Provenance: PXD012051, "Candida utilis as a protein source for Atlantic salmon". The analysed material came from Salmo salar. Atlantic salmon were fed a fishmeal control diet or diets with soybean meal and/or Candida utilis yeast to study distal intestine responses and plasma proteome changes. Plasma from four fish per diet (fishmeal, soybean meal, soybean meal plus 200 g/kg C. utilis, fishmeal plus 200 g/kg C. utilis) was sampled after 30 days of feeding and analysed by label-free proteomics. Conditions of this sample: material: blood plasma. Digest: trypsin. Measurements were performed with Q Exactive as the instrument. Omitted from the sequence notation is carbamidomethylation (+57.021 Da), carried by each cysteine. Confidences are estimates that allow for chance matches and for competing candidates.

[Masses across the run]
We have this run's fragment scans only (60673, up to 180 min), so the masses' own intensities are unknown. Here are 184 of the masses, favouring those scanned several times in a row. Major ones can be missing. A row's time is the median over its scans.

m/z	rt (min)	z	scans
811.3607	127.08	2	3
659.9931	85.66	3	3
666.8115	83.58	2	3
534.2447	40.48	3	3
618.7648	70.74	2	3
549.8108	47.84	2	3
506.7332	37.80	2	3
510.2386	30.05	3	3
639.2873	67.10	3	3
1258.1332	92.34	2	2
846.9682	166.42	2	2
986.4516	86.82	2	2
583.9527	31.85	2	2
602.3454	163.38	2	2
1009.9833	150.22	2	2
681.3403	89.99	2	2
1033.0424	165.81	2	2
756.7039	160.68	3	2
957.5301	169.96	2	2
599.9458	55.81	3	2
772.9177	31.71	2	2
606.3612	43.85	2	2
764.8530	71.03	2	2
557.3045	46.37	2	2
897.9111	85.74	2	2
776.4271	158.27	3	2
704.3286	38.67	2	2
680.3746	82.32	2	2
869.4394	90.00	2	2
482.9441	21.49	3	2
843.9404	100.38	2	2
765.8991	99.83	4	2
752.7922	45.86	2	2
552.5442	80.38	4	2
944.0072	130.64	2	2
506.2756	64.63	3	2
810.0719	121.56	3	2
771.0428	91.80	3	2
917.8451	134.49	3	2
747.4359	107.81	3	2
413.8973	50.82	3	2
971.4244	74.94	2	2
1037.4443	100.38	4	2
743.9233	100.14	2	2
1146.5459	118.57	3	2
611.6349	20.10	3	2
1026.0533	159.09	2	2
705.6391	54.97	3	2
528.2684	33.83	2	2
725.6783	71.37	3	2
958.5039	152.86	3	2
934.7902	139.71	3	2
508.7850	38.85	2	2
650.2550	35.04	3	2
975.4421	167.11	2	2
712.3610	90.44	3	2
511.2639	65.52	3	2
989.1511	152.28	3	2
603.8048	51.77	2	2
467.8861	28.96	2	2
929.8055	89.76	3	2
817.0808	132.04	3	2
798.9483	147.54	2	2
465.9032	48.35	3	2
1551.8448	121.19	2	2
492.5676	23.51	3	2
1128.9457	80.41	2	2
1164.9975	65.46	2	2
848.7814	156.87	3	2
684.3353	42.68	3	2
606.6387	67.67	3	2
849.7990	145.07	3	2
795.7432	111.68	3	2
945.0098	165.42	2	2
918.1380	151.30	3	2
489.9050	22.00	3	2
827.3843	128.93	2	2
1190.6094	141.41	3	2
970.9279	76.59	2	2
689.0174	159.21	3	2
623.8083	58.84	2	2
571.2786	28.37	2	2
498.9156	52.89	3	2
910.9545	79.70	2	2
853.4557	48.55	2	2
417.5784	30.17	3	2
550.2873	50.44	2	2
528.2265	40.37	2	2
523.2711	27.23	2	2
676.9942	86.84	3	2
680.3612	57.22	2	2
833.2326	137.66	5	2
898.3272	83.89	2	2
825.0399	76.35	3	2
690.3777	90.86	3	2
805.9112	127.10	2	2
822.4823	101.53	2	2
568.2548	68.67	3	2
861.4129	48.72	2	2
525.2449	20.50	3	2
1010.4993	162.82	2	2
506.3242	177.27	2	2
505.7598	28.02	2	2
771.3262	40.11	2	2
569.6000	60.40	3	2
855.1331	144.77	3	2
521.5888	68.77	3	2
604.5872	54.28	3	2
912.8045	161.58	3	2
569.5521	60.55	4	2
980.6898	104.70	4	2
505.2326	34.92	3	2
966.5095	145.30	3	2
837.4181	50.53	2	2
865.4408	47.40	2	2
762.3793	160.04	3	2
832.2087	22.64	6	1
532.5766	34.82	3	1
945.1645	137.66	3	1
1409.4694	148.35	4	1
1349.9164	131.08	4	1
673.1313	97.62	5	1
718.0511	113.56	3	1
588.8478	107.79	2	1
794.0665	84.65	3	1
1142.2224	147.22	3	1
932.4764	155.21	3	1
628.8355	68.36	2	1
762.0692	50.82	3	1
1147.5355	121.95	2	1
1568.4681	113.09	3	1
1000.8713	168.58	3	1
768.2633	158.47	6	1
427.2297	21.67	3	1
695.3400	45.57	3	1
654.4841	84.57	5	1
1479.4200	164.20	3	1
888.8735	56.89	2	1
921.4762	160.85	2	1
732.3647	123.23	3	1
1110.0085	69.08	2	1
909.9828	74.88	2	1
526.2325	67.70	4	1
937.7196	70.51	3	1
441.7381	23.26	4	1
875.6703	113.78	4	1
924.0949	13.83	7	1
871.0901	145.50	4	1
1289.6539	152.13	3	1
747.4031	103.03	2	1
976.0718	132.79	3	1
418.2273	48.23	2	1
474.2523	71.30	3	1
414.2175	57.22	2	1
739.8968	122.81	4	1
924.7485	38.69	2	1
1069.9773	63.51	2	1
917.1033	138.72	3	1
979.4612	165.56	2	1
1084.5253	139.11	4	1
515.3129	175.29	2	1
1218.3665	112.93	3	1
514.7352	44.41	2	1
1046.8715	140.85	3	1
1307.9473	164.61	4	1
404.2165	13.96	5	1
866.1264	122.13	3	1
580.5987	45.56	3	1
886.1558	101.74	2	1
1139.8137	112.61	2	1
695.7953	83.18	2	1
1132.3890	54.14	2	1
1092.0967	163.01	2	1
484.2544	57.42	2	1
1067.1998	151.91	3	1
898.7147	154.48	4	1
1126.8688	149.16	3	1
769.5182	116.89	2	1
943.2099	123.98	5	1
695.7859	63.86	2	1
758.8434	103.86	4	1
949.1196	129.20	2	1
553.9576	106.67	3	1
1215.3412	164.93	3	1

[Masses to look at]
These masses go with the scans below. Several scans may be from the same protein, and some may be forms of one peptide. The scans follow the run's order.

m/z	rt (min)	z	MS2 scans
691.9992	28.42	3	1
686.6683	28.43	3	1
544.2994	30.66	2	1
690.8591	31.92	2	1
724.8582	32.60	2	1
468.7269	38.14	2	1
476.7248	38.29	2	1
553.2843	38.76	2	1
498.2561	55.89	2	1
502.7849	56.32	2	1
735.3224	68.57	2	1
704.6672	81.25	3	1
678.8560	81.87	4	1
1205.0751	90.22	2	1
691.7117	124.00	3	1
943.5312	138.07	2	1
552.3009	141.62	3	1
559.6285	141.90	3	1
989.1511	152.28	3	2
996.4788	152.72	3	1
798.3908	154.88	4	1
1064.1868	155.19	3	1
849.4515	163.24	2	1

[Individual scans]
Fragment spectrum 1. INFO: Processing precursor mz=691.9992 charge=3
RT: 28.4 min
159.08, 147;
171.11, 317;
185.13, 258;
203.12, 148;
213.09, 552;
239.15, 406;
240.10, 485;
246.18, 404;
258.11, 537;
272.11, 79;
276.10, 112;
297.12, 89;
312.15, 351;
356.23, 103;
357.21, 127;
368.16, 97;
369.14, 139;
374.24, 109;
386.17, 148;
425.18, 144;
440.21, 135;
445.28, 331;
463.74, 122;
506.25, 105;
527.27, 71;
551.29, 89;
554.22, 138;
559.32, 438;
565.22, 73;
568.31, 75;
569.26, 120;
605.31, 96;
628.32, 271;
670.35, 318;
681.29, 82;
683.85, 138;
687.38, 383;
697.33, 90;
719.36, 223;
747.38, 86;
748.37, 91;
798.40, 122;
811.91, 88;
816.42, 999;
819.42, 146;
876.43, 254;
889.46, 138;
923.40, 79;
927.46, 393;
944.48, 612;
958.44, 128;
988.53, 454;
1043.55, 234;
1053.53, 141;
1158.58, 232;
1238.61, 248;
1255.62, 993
Sequence: ASM(ox)QEQKPDVQEQNAQVK
Match confidence: confident, 99%
Fragment assignments:
y7	816.42
y11	1255.62
y8	944.48
internal PD	213.09
internal QE	258.11
internal QE-H2O	240.10
y5	559.32
y2	246.18
y8-NH3	927.46
y6	687.38
internal PDV	312.15
y4	445.28
y6-NH3	670.35
y11++	628.32
y15-NH3++	876.43
y11-NH3	1238.61
y9	1043.55
y10	1158.58
internal QEQ	386.17
b2	159.08
y12-NH3++	683.85
internal PDVQ	440.21
y3-NH3	357.21
y8-H2O++	463.74
internal M(ox)Q	276.10
y3	374.24
y3-H2O	356.23
internal QEQ-H2O	368.16
y14-H2O++	811.91
y13-H2O++	747.38

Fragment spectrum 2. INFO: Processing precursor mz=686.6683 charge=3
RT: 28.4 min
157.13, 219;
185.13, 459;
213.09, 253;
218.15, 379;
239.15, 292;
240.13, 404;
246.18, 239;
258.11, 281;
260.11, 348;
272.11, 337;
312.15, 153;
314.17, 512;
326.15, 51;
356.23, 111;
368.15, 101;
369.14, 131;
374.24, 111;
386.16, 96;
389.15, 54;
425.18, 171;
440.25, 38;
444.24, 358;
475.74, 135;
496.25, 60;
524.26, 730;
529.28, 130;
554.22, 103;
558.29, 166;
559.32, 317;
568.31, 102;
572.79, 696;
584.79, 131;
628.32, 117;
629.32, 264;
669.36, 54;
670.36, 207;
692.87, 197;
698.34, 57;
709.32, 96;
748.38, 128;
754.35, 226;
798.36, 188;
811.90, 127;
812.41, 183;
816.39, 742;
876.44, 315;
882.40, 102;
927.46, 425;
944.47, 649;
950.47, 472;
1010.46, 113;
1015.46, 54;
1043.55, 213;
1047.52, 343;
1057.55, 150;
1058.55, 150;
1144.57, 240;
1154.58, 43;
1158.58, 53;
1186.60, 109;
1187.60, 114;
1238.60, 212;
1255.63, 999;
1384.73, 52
Relative to scan 1, the neutral mass is about 15.99 Da lighter. Recurring here: scan 1's y2, y3, y5, y8, y9, y10, y11 and y11++.
Sequence: ASMQEQKPDVQEQNAQVK
Match confidence: fairly confident, 90%
Fragment assignments:
y11	1255.63
y8	944.47
y16++	950.47
y8-NH3	927.46
b3-H2O	272.11
y5	559.32
y15-NH3++	876.44
y2	246.18
y9	1043.55
y11-NH3	1238.60
y6-NH3	670.36
b14-H2O++	798.36
y14-NH3++	812.41
internal PDV	312.15
y14-H2O++	811.90
y11++	628.32
y3-H2O	356.23
y3	374.24
b8-H2O	882.40
internal QEQ-H2O	368.15
internal QEQ	386.16
internal MQE	389.15
b9	1015.46
y10	1158.58
internal KPDV	440.25
Probable second peptide in the scan: IAELKEENPEAK/2 at m/z 685.86, with b2 185.13, y2 218.15, b3 314.17, y4 444.24, y5 558.29, y9 1057.55, y10 1186.60

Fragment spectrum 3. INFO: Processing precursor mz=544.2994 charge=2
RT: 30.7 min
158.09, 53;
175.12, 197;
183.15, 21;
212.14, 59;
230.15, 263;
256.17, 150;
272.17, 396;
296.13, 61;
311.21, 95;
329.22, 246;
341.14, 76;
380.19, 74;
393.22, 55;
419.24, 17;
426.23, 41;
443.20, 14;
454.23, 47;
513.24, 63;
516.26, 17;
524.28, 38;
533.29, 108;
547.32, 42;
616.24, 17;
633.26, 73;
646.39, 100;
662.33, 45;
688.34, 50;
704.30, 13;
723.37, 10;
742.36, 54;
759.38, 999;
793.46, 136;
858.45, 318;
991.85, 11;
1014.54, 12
Sequence: TKVPENIMR
Match confidence: confident, 99%
Fragment assignments:
y6	759.38
y7	858.45
b2	230.15
b3	329.22
y1	175.12
y4	533.29
b3-H2O	311.21
internal PEN	341.14
y6++	380.19
b2-H2O	212.14
y6-NH3	742.36
y1-NH3	158.09
internal PENI	454.23
y5	662.33
y3	419.24
y4-NH3	516.26

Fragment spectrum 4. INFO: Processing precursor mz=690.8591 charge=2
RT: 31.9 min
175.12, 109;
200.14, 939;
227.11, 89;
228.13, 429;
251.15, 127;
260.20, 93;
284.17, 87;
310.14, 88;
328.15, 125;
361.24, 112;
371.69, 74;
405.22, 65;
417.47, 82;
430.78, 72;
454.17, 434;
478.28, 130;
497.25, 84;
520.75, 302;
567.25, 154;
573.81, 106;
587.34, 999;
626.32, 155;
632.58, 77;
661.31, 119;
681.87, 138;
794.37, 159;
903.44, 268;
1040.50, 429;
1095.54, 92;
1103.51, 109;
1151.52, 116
Sequence: NIIHSNDPETIK
Match confidence: confident, 99%
Fragment assignments:
y5	587.34
a2	200.14
internal HSND	454.17
b2	228.13
y9	1040.50
y9++	520.75
y8	903.44
b7	794.37
b4	478.28
internal IH	251.15
internal PET	328.15
y3	361.24
b10-H2O	1103.51
y2	260.20
internal PET-H2O	310.14

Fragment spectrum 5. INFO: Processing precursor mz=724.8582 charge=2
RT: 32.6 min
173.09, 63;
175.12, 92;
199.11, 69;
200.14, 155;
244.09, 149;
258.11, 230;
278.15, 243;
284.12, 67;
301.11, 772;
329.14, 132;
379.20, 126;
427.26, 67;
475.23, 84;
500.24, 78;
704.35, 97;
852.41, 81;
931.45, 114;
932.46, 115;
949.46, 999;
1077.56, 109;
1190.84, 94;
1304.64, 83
Sequence: (carb)-AEGAKPTEATATMK
Match confidence: fairly confident, 90%
Fragment assignments:
y9	949.46
b3	301.11
y2	278.15
internal EGA	258.11
internal AK	200.14
b2	244.09
y3	379.20
y9-H2O isotope	932.46
y9-H2O	931.45
y10	1077.56
y9++	475.23
y8	852.41
b10++	500.24
internal PT	199.11
internal AT	173.09

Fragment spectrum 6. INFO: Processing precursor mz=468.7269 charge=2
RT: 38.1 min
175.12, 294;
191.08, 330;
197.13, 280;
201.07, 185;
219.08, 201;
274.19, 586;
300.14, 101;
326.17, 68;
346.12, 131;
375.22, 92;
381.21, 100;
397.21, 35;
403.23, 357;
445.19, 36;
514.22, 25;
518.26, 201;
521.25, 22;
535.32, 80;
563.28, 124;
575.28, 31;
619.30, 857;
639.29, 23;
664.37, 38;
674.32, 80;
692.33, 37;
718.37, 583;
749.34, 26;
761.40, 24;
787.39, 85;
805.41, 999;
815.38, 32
Sequence: MSVTDEVR
Match confidence: confident, 99%
Fragment assignments:
y7	805.41
y5	619.30
y2	274.19
y6	718.37
y3	403.23
a2	191.08
y1	175.12
y4	518.26
b2	219.08
b2-H2O	201.07
internal TDE	346.12
b3-H2O	300.14
y7-H2O	787.39
internal VTDE	445.19

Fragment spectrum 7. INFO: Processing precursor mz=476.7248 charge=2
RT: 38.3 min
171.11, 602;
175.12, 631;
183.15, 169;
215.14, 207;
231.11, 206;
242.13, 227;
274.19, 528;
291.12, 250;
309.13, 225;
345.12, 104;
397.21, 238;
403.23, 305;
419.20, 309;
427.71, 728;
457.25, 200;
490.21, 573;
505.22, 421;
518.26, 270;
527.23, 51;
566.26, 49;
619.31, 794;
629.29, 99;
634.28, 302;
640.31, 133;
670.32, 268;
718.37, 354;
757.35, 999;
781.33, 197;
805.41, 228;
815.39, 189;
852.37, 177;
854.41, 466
Compared with scan 6, this peptide measures about 16.00 Da heavier. The peaks in common include scan 6's y1, y2, y3, y4, y5, y6 and y7.
Sequence: M(ox)SVTDEVR
Match confidence: confident, 99%
Fragment assignments:
y5	619.31
y1	175.12
y2	274.19
y6	718.37
y3	403.23
y4	518.26
y7	805.41

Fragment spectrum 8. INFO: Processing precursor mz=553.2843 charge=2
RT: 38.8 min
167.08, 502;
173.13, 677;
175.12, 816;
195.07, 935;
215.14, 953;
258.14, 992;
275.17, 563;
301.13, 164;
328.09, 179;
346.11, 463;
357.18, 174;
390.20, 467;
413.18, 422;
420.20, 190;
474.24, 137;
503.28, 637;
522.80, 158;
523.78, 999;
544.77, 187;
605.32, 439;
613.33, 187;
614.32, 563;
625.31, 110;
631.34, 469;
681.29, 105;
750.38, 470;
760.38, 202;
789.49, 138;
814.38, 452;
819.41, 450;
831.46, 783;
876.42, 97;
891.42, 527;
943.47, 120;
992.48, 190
Sequence: ITMEQN(deam)QIK
Match confidence: leaning, 70%
Other possibilities: ITMEQNQ(deam)IK [doubtful, 25%]
The peaks do not settle the modification site.
Fragment assignments (first sequence):
b2	215.14
y4	503.28
y5-NH3	614.32
y7	891.42
y5	631.34
y6	760.38
y8	992.48
internal N(deam)QI	357.18

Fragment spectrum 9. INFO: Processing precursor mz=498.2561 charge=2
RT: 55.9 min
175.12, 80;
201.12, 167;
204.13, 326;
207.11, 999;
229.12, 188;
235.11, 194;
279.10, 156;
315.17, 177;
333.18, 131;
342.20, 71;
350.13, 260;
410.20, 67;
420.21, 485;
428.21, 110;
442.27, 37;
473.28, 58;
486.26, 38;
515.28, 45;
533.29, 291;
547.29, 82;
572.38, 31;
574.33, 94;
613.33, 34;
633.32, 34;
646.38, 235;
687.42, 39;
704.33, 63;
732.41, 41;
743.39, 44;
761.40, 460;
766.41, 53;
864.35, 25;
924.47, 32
Sequence: AYDLLSEGK
Match confidence: confident, 99%
Fragment assignments:
a2	207.11
y4	420.21
y7	761.40
y2	204.13
y5	533.29
b3	350.13
y6	646.38
b2	235.11
internal DL	229.12
y3-H2O	315.17
internal LS	201.12
internal YD	279.10
y3	333.18
internal DLL	342.20
y5-H2O	515.28
y7-H2O	743.39
y8	924.47

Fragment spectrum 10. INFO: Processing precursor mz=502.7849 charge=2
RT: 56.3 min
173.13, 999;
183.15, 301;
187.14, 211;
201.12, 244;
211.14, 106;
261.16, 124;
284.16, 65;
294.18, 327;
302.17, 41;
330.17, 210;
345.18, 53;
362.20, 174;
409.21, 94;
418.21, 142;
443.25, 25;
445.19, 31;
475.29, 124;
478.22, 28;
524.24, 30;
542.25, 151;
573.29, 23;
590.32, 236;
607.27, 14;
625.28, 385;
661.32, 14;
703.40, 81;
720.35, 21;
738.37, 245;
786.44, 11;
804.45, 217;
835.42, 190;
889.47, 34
Sequence: SITIDITNK
Match confidence: confident, 99%
Fragment assignments:
a2	173.13
b2	201.12
y5	590.32
y7	804.45
internal TID	330.17
y3	362.20
y4	475.29
y2	261.16
y6	703.40
b3-H2O	284.16
y3-NH3	345.18
b3	302.17
internal ITID	443.25
y5-NH3	573.29
y7-H2O	786.44
Probable second peptide in the scan: VAPLSEDFK/2 at m/z 503.27, with y2 294.18, y3 409.21, y5 625.28, y6 738.37, y7 835.42

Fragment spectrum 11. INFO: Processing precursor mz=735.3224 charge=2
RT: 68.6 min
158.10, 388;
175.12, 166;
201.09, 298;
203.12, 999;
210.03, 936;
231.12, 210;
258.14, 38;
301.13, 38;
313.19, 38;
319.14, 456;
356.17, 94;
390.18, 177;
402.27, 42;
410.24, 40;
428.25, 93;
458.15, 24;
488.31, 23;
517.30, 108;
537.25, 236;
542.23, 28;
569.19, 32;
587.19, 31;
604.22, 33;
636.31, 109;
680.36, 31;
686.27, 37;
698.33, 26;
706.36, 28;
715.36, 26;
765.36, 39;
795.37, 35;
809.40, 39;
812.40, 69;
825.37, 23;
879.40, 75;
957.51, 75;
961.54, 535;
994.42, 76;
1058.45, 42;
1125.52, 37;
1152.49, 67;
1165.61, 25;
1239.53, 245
Sequence: MVSGTDNEVFAHY
Match confidence: confident, 99%
Fragment assignments:
a2	203.12
y2	319.14
y11	1239.53
y4	537.25
b2	231.12
y3	390.18
y5	636.31
internal FAH	356.17
y8	994.42
y7	879.40
y10	1152.49
y6	765.36
y2-H2O	301.13

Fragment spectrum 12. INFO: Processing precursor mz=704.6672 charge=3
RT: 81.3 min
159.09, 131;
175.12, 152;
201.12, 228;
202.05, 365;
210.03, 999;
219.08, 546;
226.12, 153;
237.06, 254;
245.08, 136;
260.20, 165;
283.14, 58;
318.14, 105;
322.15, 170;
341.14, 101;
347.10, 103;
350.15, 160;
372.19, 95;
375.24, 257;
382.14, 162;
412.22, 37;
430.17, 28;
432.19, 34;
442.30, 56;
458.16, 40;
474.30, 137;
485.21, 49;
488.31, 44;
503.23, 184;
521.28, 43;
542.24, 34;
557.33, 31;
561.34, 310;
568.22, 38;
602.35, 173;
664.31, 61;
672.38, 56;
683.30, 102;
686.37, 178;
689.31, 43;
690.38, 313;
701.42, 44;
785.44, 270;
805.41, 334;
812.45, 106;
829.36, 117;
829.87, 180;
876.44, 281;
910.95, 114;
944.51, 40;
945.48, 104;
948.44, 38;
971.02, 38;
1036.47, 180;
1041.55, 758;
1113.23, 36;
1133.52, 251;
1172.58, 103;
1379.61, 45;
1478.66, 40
Sequence: AM(ox)YWAGDKMPDQVNEVLK picked at isotope +1
Match confidence: confident, 99%
Fragment assignments:
y9	1041.55
b2	219.08
y5	602.35
y2	260.20
b3	382.14
Imm-W	159.09
y7-NH3	812.45
b3-CH4SO	318.14
y10	1172.58
internal PDQ	341.14
internal AGDK	372.19
y4	488.31
y6	701.42
y9++	521.28
y8	944.51
b4	568.22
internal GDKM	432.19
internal WAGD	430.17

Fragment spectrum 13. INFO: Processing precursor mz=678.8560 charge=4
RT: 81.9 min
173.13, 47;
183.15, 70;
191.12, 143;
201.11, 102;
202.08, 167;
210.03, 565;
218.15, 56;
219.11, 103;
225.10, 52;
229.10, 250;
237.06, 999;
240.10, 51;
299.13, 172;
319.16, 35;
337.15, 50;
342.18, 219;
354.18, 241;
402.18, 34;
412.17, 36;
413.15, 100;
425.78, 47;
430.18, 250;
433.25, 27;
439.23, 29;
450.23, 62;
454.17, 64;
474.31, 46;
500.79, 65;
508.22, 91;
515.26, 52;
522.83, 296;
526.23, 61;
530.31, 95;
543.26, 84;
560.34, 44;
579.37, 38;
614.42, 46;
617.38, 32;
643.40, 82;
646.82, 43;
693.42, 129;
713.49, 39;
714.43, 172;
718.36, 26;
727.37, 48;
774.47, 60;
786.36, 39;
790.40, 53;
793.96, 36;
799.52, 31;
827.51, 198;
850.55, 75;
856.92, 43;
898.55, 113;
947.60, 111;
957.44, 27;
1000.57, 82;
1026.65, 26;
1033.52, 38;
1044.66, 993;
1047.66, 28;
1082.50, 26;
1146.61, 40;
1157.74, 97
Sequence: AFVTSHIYNIIHSNDPETIKLGDK
Match confidence: fairly confident, 90%
Fragment assignments:
a2	191.12
b2	219.11
b2-H2O	201.11
y9	1000.57
y9++	500.79
y7	774.47
b14-H2O++	790.40
y13++	727.37
y5	560.34
b15++	856.92
b9	1033.52
y3	319.16
b19+++	718.36

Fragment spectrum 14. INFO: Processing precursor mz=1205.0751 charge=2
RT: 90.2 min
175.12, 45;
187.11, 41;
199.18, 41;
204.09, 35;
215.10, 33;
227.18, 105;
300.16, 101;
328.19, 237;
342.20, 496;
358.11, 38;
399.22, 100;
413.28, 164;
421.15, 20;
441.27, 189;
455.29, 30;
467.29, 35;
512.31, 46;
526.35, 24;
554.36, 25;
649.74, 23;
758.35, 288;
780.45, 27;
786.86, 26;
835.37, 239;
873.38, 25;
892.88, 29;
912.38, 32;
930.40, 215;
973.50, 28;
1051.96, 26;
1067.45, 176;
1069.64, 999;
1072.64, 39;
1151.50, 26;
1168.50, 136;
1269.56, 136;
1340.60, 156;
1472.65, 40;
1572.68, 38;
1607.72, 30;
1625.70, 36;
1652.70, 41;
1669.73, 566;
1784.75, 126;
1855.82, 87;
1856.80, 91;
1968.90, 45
Sequence: ILDVLADPTMATTHGDYTTMSR
Match confidence: confident, 99%
Fragment assignments:
y15	1669.73
b3	342.20
y6	758.35
y15++	835.37
internal LDV	328.19
y8	930.40
b4	441.27
y9	1067.45
a4	413.28
y12	1340.60
y11	1269.56
y10	1168.50
y16	1784.75
b2	227.18
internal LAD	300.16
internal DVLA	399.22
y17	1855.82
y18	1968.90
y1	175.12
y15-NH3	1652.70
internal DV-CO	187.11
a2	199.18
y14	1572.68
internal DV	215.10
y8-H2O	912.38
y16++	892.88
b5	554.36
y7	873.38

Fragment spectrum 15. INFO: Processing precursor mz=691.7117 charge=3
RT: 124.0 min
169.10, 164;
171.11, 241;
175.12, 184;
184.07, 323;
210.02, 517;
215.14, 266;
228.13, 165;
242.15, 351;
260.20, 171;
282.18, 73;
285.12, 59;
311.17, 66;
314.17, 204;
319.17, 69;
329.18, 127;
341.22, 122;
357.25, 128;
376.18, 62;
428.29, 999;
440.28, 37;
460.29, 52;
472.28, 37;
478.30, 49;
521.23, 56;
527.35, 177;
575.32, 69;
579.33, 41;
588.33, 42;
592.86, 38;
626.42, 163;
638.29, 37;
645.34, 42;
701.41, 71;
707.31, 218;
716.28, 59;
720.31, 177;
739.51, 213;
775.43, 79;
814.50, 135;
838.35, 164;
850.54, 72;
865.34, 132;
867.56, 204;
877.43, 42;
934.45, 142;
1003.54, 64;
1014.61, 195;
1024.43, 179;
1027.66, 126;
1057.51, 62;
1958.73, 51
Sequence: LEAMSDSMLQVQLVVPALK picked at isotope +1
Match confidence: fairly confident, 90%
Fragment assignments:
y4	428.29
a2	215.14
y7	739.51
y8	867.56
b3	314.17
y5	527.35
y2	260.20
y6	626.42
b8	865.34
internal LQV	341.22
internal PAL	282.18
y8-NH3	850.54
b7-H2O	716.28
internal VQLV	440.28

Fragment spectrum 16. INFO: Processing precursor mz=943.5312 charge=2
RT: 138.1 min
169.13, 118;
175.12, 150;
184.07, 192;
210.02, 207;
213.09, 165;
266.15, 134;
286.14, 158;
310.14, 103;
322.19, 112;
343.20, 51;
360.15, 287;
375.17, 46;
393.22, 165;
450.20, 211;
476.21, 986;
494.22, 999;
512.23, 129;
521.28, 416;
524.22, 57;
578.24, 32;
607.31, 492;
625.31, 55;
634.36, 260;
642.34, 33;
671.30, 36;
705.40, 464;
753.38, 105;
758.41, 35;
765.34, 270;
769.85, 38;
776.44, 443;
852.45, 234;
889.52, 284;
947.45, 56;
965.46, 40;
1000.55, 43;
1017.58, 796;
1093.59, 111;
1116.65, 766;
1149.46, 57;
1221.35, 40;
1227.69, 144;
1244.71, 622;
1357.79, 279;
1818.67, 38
Sequence: QPTTTLQVQLAAIQAFR
Match confidence: confident, 99%
Fragment assignments:
y9	1017.58
y10	1116.65
y11	1244.71
y6	705.40
y7	776.44
y4	521.28
y8	889.52
y12	1357.79
y5	634.36
b8-NH3	852.45
y3	393.22
y1	175.12
y11-NH3	1227.69
b5-NH3	512.23
y2	322.19
b10-NH3	1093.59
b7-NH3	753.38
b3-NH3	310.14
b6-NH3	625.31
internal TLQ	343.20
y9-NH3	1000.55

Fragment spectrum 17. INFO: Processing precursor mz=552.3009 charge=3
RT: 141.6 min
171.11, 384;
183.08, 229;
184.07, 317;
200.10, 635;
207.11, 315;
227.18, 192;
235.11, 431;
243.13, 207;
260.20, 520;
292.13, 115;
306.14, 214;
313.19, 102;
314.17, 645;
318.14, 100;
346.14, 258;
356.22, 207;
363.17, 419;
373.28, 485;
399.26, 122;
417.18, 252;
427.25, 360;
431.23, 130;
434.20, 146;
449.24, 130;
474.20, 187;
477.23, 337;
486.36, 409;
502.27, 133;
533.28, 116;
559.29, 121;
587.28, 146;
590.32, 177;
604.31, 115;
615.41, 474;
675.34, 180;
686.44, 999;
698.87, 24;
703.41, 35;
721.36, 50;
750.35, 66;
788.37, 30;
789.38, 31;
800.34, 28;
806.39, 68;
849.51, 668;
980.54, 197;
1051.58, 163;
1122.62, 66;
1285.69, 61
Sequence: GIAQYAAMYAEILLK
Match confidence: confident, 99%
Fragment assignments:
y6	686.44
y7	849.51
internal AEI	314.17
internal AQ	200.10
y2	260.20
y3	373.28
y5	615.41
internal YA	235.11
internal AQY	363.17
y4	486.36
b2	171.11
internal AEIL	427.25
internal YAEI	477.23
internal YA-CO	207.11
internal YAA	306.14
internal EI	243.13
internal EIL	356.22
y8	980.54
internal IL	227.18
b7	675.34
y9	1051.58
internal AQYA	434.20
b6-NH3	587.28
b5	533.28
internal QY	292.13
b6	604.31
internal IAQ	313.19
b8	806.39
y10	1122.62
y11	1285.69
b8-H2O	788.37
y12-NH3++	698.87

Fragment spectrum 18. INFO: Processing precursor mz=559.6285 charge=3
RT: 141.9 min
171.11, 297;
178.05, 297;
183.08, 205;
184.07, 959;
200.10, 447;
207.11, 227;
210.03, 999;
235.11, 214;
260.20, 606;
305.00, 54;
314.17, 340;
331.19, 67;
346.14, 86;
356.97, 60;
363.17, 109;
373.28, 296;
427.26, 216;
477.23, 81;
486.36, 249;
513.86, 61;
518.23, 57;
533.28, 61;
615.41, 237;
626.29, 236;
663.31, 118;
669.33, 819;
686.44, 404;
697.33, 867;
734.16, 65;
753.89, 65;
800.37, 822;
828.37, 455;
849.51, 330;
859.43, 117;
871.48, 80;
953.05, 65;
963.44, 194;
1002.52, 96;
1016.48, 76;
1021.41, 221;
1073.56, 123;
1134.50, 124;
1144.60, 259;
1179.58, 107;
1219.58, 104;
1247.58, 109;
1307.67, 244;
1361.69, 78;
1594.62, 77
Sequence: no peptide assigned

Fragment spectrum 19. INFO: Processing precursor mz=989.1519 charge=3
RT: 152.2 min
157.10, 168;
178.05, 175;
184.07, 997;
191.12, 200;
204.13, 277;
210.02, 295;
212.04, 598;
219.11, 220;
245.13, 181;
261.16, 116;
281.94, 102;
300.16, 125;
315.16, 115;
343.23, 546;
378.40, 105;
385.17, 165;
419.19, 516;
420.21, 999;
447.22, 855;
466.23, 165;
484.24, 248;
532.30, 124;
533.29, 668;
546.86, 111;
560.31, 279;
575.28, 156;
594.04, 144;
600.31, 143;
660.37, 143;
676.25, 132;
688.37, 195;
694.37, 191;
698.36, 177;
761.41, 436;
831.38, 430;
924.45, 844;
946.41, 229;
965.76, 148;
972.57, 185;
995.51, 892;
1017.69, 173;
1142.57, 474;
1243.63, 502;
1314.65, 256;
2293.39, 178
Compared with scan 9, the neutral mass is about 1969.94 Da heavier. The peaks in common include that scan's y2, y4, y5, y7 and y8.
Sequence: FALDIQPTGEVSEYTATFAYDLLSEGK
Match confidence: confident, 99%
Fragment assignments:
y4	420.21
y9	995.51
b4	447.22
y8	924.45
y5	533.29
y11	1243.63
y10	1142.57
y7	761.41
b5	560.31
y2	204.13
y12	1314.65
internal PTGEV	484.24
b2	219.11
a2	191.12
b6	688.37
internal PTGE	385.17
a6	660.37
internal ALD	300.16
y3-H2O	315.16

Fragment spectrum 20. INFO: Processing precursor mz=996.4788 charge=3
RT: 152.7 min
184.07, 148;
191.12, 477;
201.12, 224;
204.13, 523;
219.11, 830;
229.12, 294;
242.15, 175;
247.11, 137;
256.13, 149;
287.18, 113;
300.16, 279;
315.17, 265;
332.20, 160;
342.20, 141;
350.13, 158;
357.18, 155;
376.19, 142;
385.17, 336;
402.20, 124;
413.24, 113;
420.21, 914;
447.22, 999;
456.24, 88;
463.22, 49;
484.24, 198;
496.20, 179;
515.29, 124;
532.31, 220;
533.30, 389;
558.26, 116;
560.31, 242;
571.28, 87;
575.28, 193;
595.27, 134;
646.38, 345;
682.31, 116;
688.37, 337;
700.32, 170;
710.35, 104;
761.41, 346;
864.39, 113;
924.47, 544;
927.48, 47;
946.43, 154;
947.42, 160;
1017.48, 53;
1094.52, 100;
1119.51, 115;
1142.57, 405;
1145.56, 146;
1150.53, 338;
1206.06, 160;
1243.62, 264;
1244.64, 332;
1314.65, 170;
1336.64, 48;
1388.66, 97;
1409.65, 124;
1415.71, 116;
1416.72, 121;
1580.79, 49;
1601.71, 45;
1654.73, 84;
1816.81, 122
Against scan 19, this peptide measures about 21.98 Da heavier. The peaks in common include scan 19's y2, y4, y5, y7, y8, y10, y11 and y12.
Sequence: FALDIQPTGEVSEYTATFAYDLLSEGK with a sodium ion in place of a proton (+21.982 Da) (unlocalised)
Match confidence: fairly confident, 90%
Fragment assignments:
b4	447.22
y4	420.21
b2	219.11
y8	924.47
y2	204.13
a2	191.12
y10	1142.57
y5	533.30
y7	761.41
y6	646.38
y21++	1150.53
b6	688.37
internal PTGE	385.17
y11 isotope	1244.64
internal LD	229.12
internal ALD	300.16
y3-H2O	315.17
y11	1243.62
b5	560.31
internal LS	201.12
a5	532.31
internal PTGEV	484.24
internal IQ	242.15
y12	1314.65
b3	332.20
y22-NH3++	1206.06
internal AYD	350.13
internal DIQ	357.18
internal PTG	256.13
internal LDI	342.20
y4-H2O	402.20
b13	1409.65
y13 isotope	1416.72
y13	1415.71
internal ALDI	413.24
internal PTGEVS	571.28
internal AYDL	463.22

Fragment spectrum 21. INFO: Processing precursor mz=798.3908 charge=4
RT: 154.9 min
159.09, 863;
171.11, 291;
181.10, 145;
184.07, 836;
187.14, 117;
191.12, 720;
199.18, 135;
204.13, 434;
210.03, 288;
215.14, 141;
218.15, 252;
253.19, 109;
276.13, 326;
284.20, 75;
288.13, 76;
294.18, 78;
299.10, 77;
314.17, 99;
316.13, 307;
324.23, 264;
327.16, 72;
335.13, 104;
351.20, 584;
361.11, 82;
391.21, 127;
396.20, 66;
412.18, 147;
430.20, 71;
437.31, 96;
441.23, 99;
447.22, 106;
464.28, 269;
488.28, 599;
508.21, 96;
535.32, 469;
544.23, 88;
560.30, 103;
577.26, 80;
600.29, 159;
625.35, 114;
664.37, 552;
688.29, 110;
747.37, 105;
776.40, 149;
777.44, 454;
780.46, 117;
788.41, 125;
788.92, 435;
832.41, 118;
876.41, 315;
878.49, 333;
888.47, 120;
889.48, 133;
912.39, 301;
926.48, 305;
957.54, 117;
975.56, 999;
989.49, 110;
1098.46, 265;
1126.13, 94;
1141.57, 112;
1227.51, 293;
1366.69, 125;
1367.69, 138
Sequence: AFGYNMDIWEIGIEGKDFEPTIEALFGK
Match confidence: confident, 99%
Fragment assignments:
y9	975.56
Imm-W	159.09
a2	191.12
y9++	488.28
y3	351.20
y6	664.37
y5	535.32
y7	777.44
y2	204.13
y8	878.49
b3	276.13
internal WE	316.13
b8	912.39
b10	1227.51
internal IG	171.11
y4	464.28
b9	1098.46
y14++	776.40
internal TI	215.14
y24-H2O++	1367.69
y12	1366.69
y16-H2O++	888.47
y15-NH3++	832.41
y9-H2O	957.54
internal TI-CO	187.14
internal PTIEAL	625.35
internal GYN	335.13
internal IEA	314.17
internal WE-CO	288.13
internal IGI	284.20

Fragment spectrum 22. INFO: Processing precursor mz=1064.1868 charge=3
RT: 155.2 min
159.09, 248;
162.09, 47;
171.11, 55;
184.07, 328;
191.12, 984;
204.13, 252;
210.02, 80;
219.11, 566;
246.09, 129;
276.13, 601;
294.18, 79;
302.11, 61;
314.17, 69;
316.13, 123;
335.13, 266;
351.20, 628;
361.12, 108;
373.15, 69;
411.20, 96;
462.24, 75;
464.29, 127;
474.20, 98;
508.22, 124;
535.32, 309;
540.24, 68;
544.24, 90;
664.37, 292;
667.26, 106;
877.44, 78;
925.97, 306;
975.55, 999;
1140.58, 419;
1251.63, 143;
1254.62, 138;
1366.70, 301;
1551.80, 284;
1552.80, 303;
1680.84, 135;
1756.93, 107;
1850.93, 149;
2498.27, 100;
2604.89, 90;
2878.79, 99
Same neutral mass as scan 21, in a different charge state and at about the same time. Recurring here: scan 21's b3, y2, y3, y4, y5, y6, y9 and y12.
Sequence: AFGYNMDIWEIGIEGKDFEPTIEALFGK
Match confidence: fairly confident, 90%
Fragment assignments:
y9	975.55
a2	191.12
y3	351.20
b3	276.13
b2	219.11
y5	535.32
y17++	925.97
y14 isotope	1552.80
y12	1366.70
y6	664.37
y14	1551.80
internal GYN	335.13
y2	204.13
Imm-W	159.09
y17	1850.93
y15	1680.84
internal NM	246.09
y4	464.29
internal WE	316.13
internal NMD	361.12
b6-NH3	667.26
internal NMDI	474.20
internal DIWE	544.24
internal IEA	314.17
internal IG	171.11

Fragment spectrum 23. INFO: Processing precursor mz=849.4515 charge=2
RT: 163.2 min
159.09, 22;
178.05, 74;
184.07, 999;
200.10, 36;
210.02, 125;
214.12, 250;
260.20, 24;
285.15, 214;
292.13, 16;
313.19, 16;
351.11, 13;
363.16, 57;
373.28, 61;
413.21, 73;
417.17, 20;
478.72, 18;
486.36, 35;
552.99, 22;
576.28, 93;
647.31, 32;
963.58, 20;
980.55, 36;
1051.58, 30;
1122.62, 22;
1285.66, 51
Compared with scan 17, the neutral mass is about 43.01 Da heavier. Shared peaks include scan 17's y2, y3, y4, y8, y9 and y10. Moved by the same mass: scan 17's b2 to 214.12, b5 to 576.28, b6 to 647.31.
Sequence: (carb)-GIAQYAAMYAEILLK
Match confidence: fairly confident, 90%
Fragment assignments:
b2	214.12
b3	285.15
b5	576.28
b4	413.21
y3	373.28
internal AQY	363.16
y8	980.55
y4	486.36
b6	647.31
y9	1051.58
y2	260.20
y10	1122.62
internal IAQ	313.19

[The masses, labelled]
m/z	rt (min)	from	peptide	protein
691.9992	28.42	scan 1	ASM(ox)QEQKPDVQEQNAQVK	Apolipoprotein B-100 (A0A1S3M854)
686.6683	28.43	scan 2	ASMQEQKPDVQEQNAQVK	Apolipoprotein B-100 (A0A1S3M854)
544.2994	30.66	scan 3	TKVPENIMR	Apolipoprotein B-100 (A0A1S3M854)
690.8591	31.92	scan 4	NIIHSNDPETIK	Apolipoprotein B-100 (A0A1S3M854)
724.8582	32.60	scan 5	(carb)-AEGAKPTEATATMK	Apolipoprotein B-100 (A0A1S3M854)
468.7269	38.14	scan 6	MSVTDEVR	Apolipoprotein B-100 (A0A1S3M854)
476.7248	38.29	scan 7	M(ox)SVTDEVR	Apolipoprotein B-100 (A0A1S3M854)
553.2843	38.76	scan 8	ITMEQN(deam)QIK (site uncertain)	Apolipoprotein B-100 (A0A1S3M854)
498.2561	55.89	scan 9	AYDLLSEGK	Apolipoprotein B-100 (A0A1S3M854)
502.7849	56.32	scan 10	SITIDITNK	Apolipoprotein B-100 (A0A1S3M854)
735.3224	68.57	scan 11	MVSGTDNEVFAHY	Apolipoprotein B-100 (A0A1S3M854)
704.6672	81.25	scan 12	AM(ox)YWAGDKMPDQVNEVLK picked at isotope +1	Apolipoprotein B-100 (A0A1S3M854)
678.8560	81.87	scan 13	AFVTSHIYNIIHSNDPETIKLGDK	Apolipoprotein B-100 (A0A1S3M854)
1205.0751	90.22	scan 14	ILDVLADPTMATTHGDYTTMSR	Apolipoprotein B-100 (A0A1S3M854)
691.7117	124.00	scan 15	LEAMSDSMLQVQLVVPALK picked at isotope +1	Apolipoprotein B-100 (A0A1S3M854)
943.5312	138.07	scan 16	QPTTTLQVQLAAIQAFR	Apolipoprotein B-100 (A0A1S3M854)
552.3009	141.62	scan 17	GIAQYAAMYAEILLK	Apolipoprotein B-100 (A0A1S3M854)
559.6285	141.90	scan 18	unassigned	-
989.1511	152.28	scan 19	FALDIQPTGEVSEYTATFAYDLLSEGK	Apolipoprotein B-100 (A0A1S3M854)
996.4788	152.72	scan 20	FALDIQPTGEVSEYTATFAYDLLSEGK and a sodium ion in place of a proton (+21.982 Da), position not fixed by the fragments	Apolipoprotein B-100 (A0A1S3M854)
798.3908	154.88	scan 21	AFGYNMDIWEIGIEGKDFEPTIEALFGK	Apolipoprotein B-100 (A0A1S3M854)
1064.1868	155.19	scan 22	AFGYNMDIWEIGIEGKDFEPTIEALFGK	Apolipoprotein B-100 (A0A1S3M854)
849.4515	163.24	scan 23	(carb)-GIAQYAAMYAEILLK	Apolipoprotein B-100 (A0A1S3M854)

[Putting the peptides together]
- Scans 1, 2, 3, 4, 5, 6, 7, 8, 9, 10, 11, 12, 13, 14, 15, 16, 17, 19, 20, 21, 22 and 23: 17 peptides of Apolipoprotein B-100 (LOC106571178, A0A1S3M854). These scans cover residues 506-522, 524-531, 573-636, 675-702, 713-730, 741-749, 791-805, 815-827, 911-919, 997-1023, 1038-1051, 1085-1093 and 1106-1124 of its 3313 residues.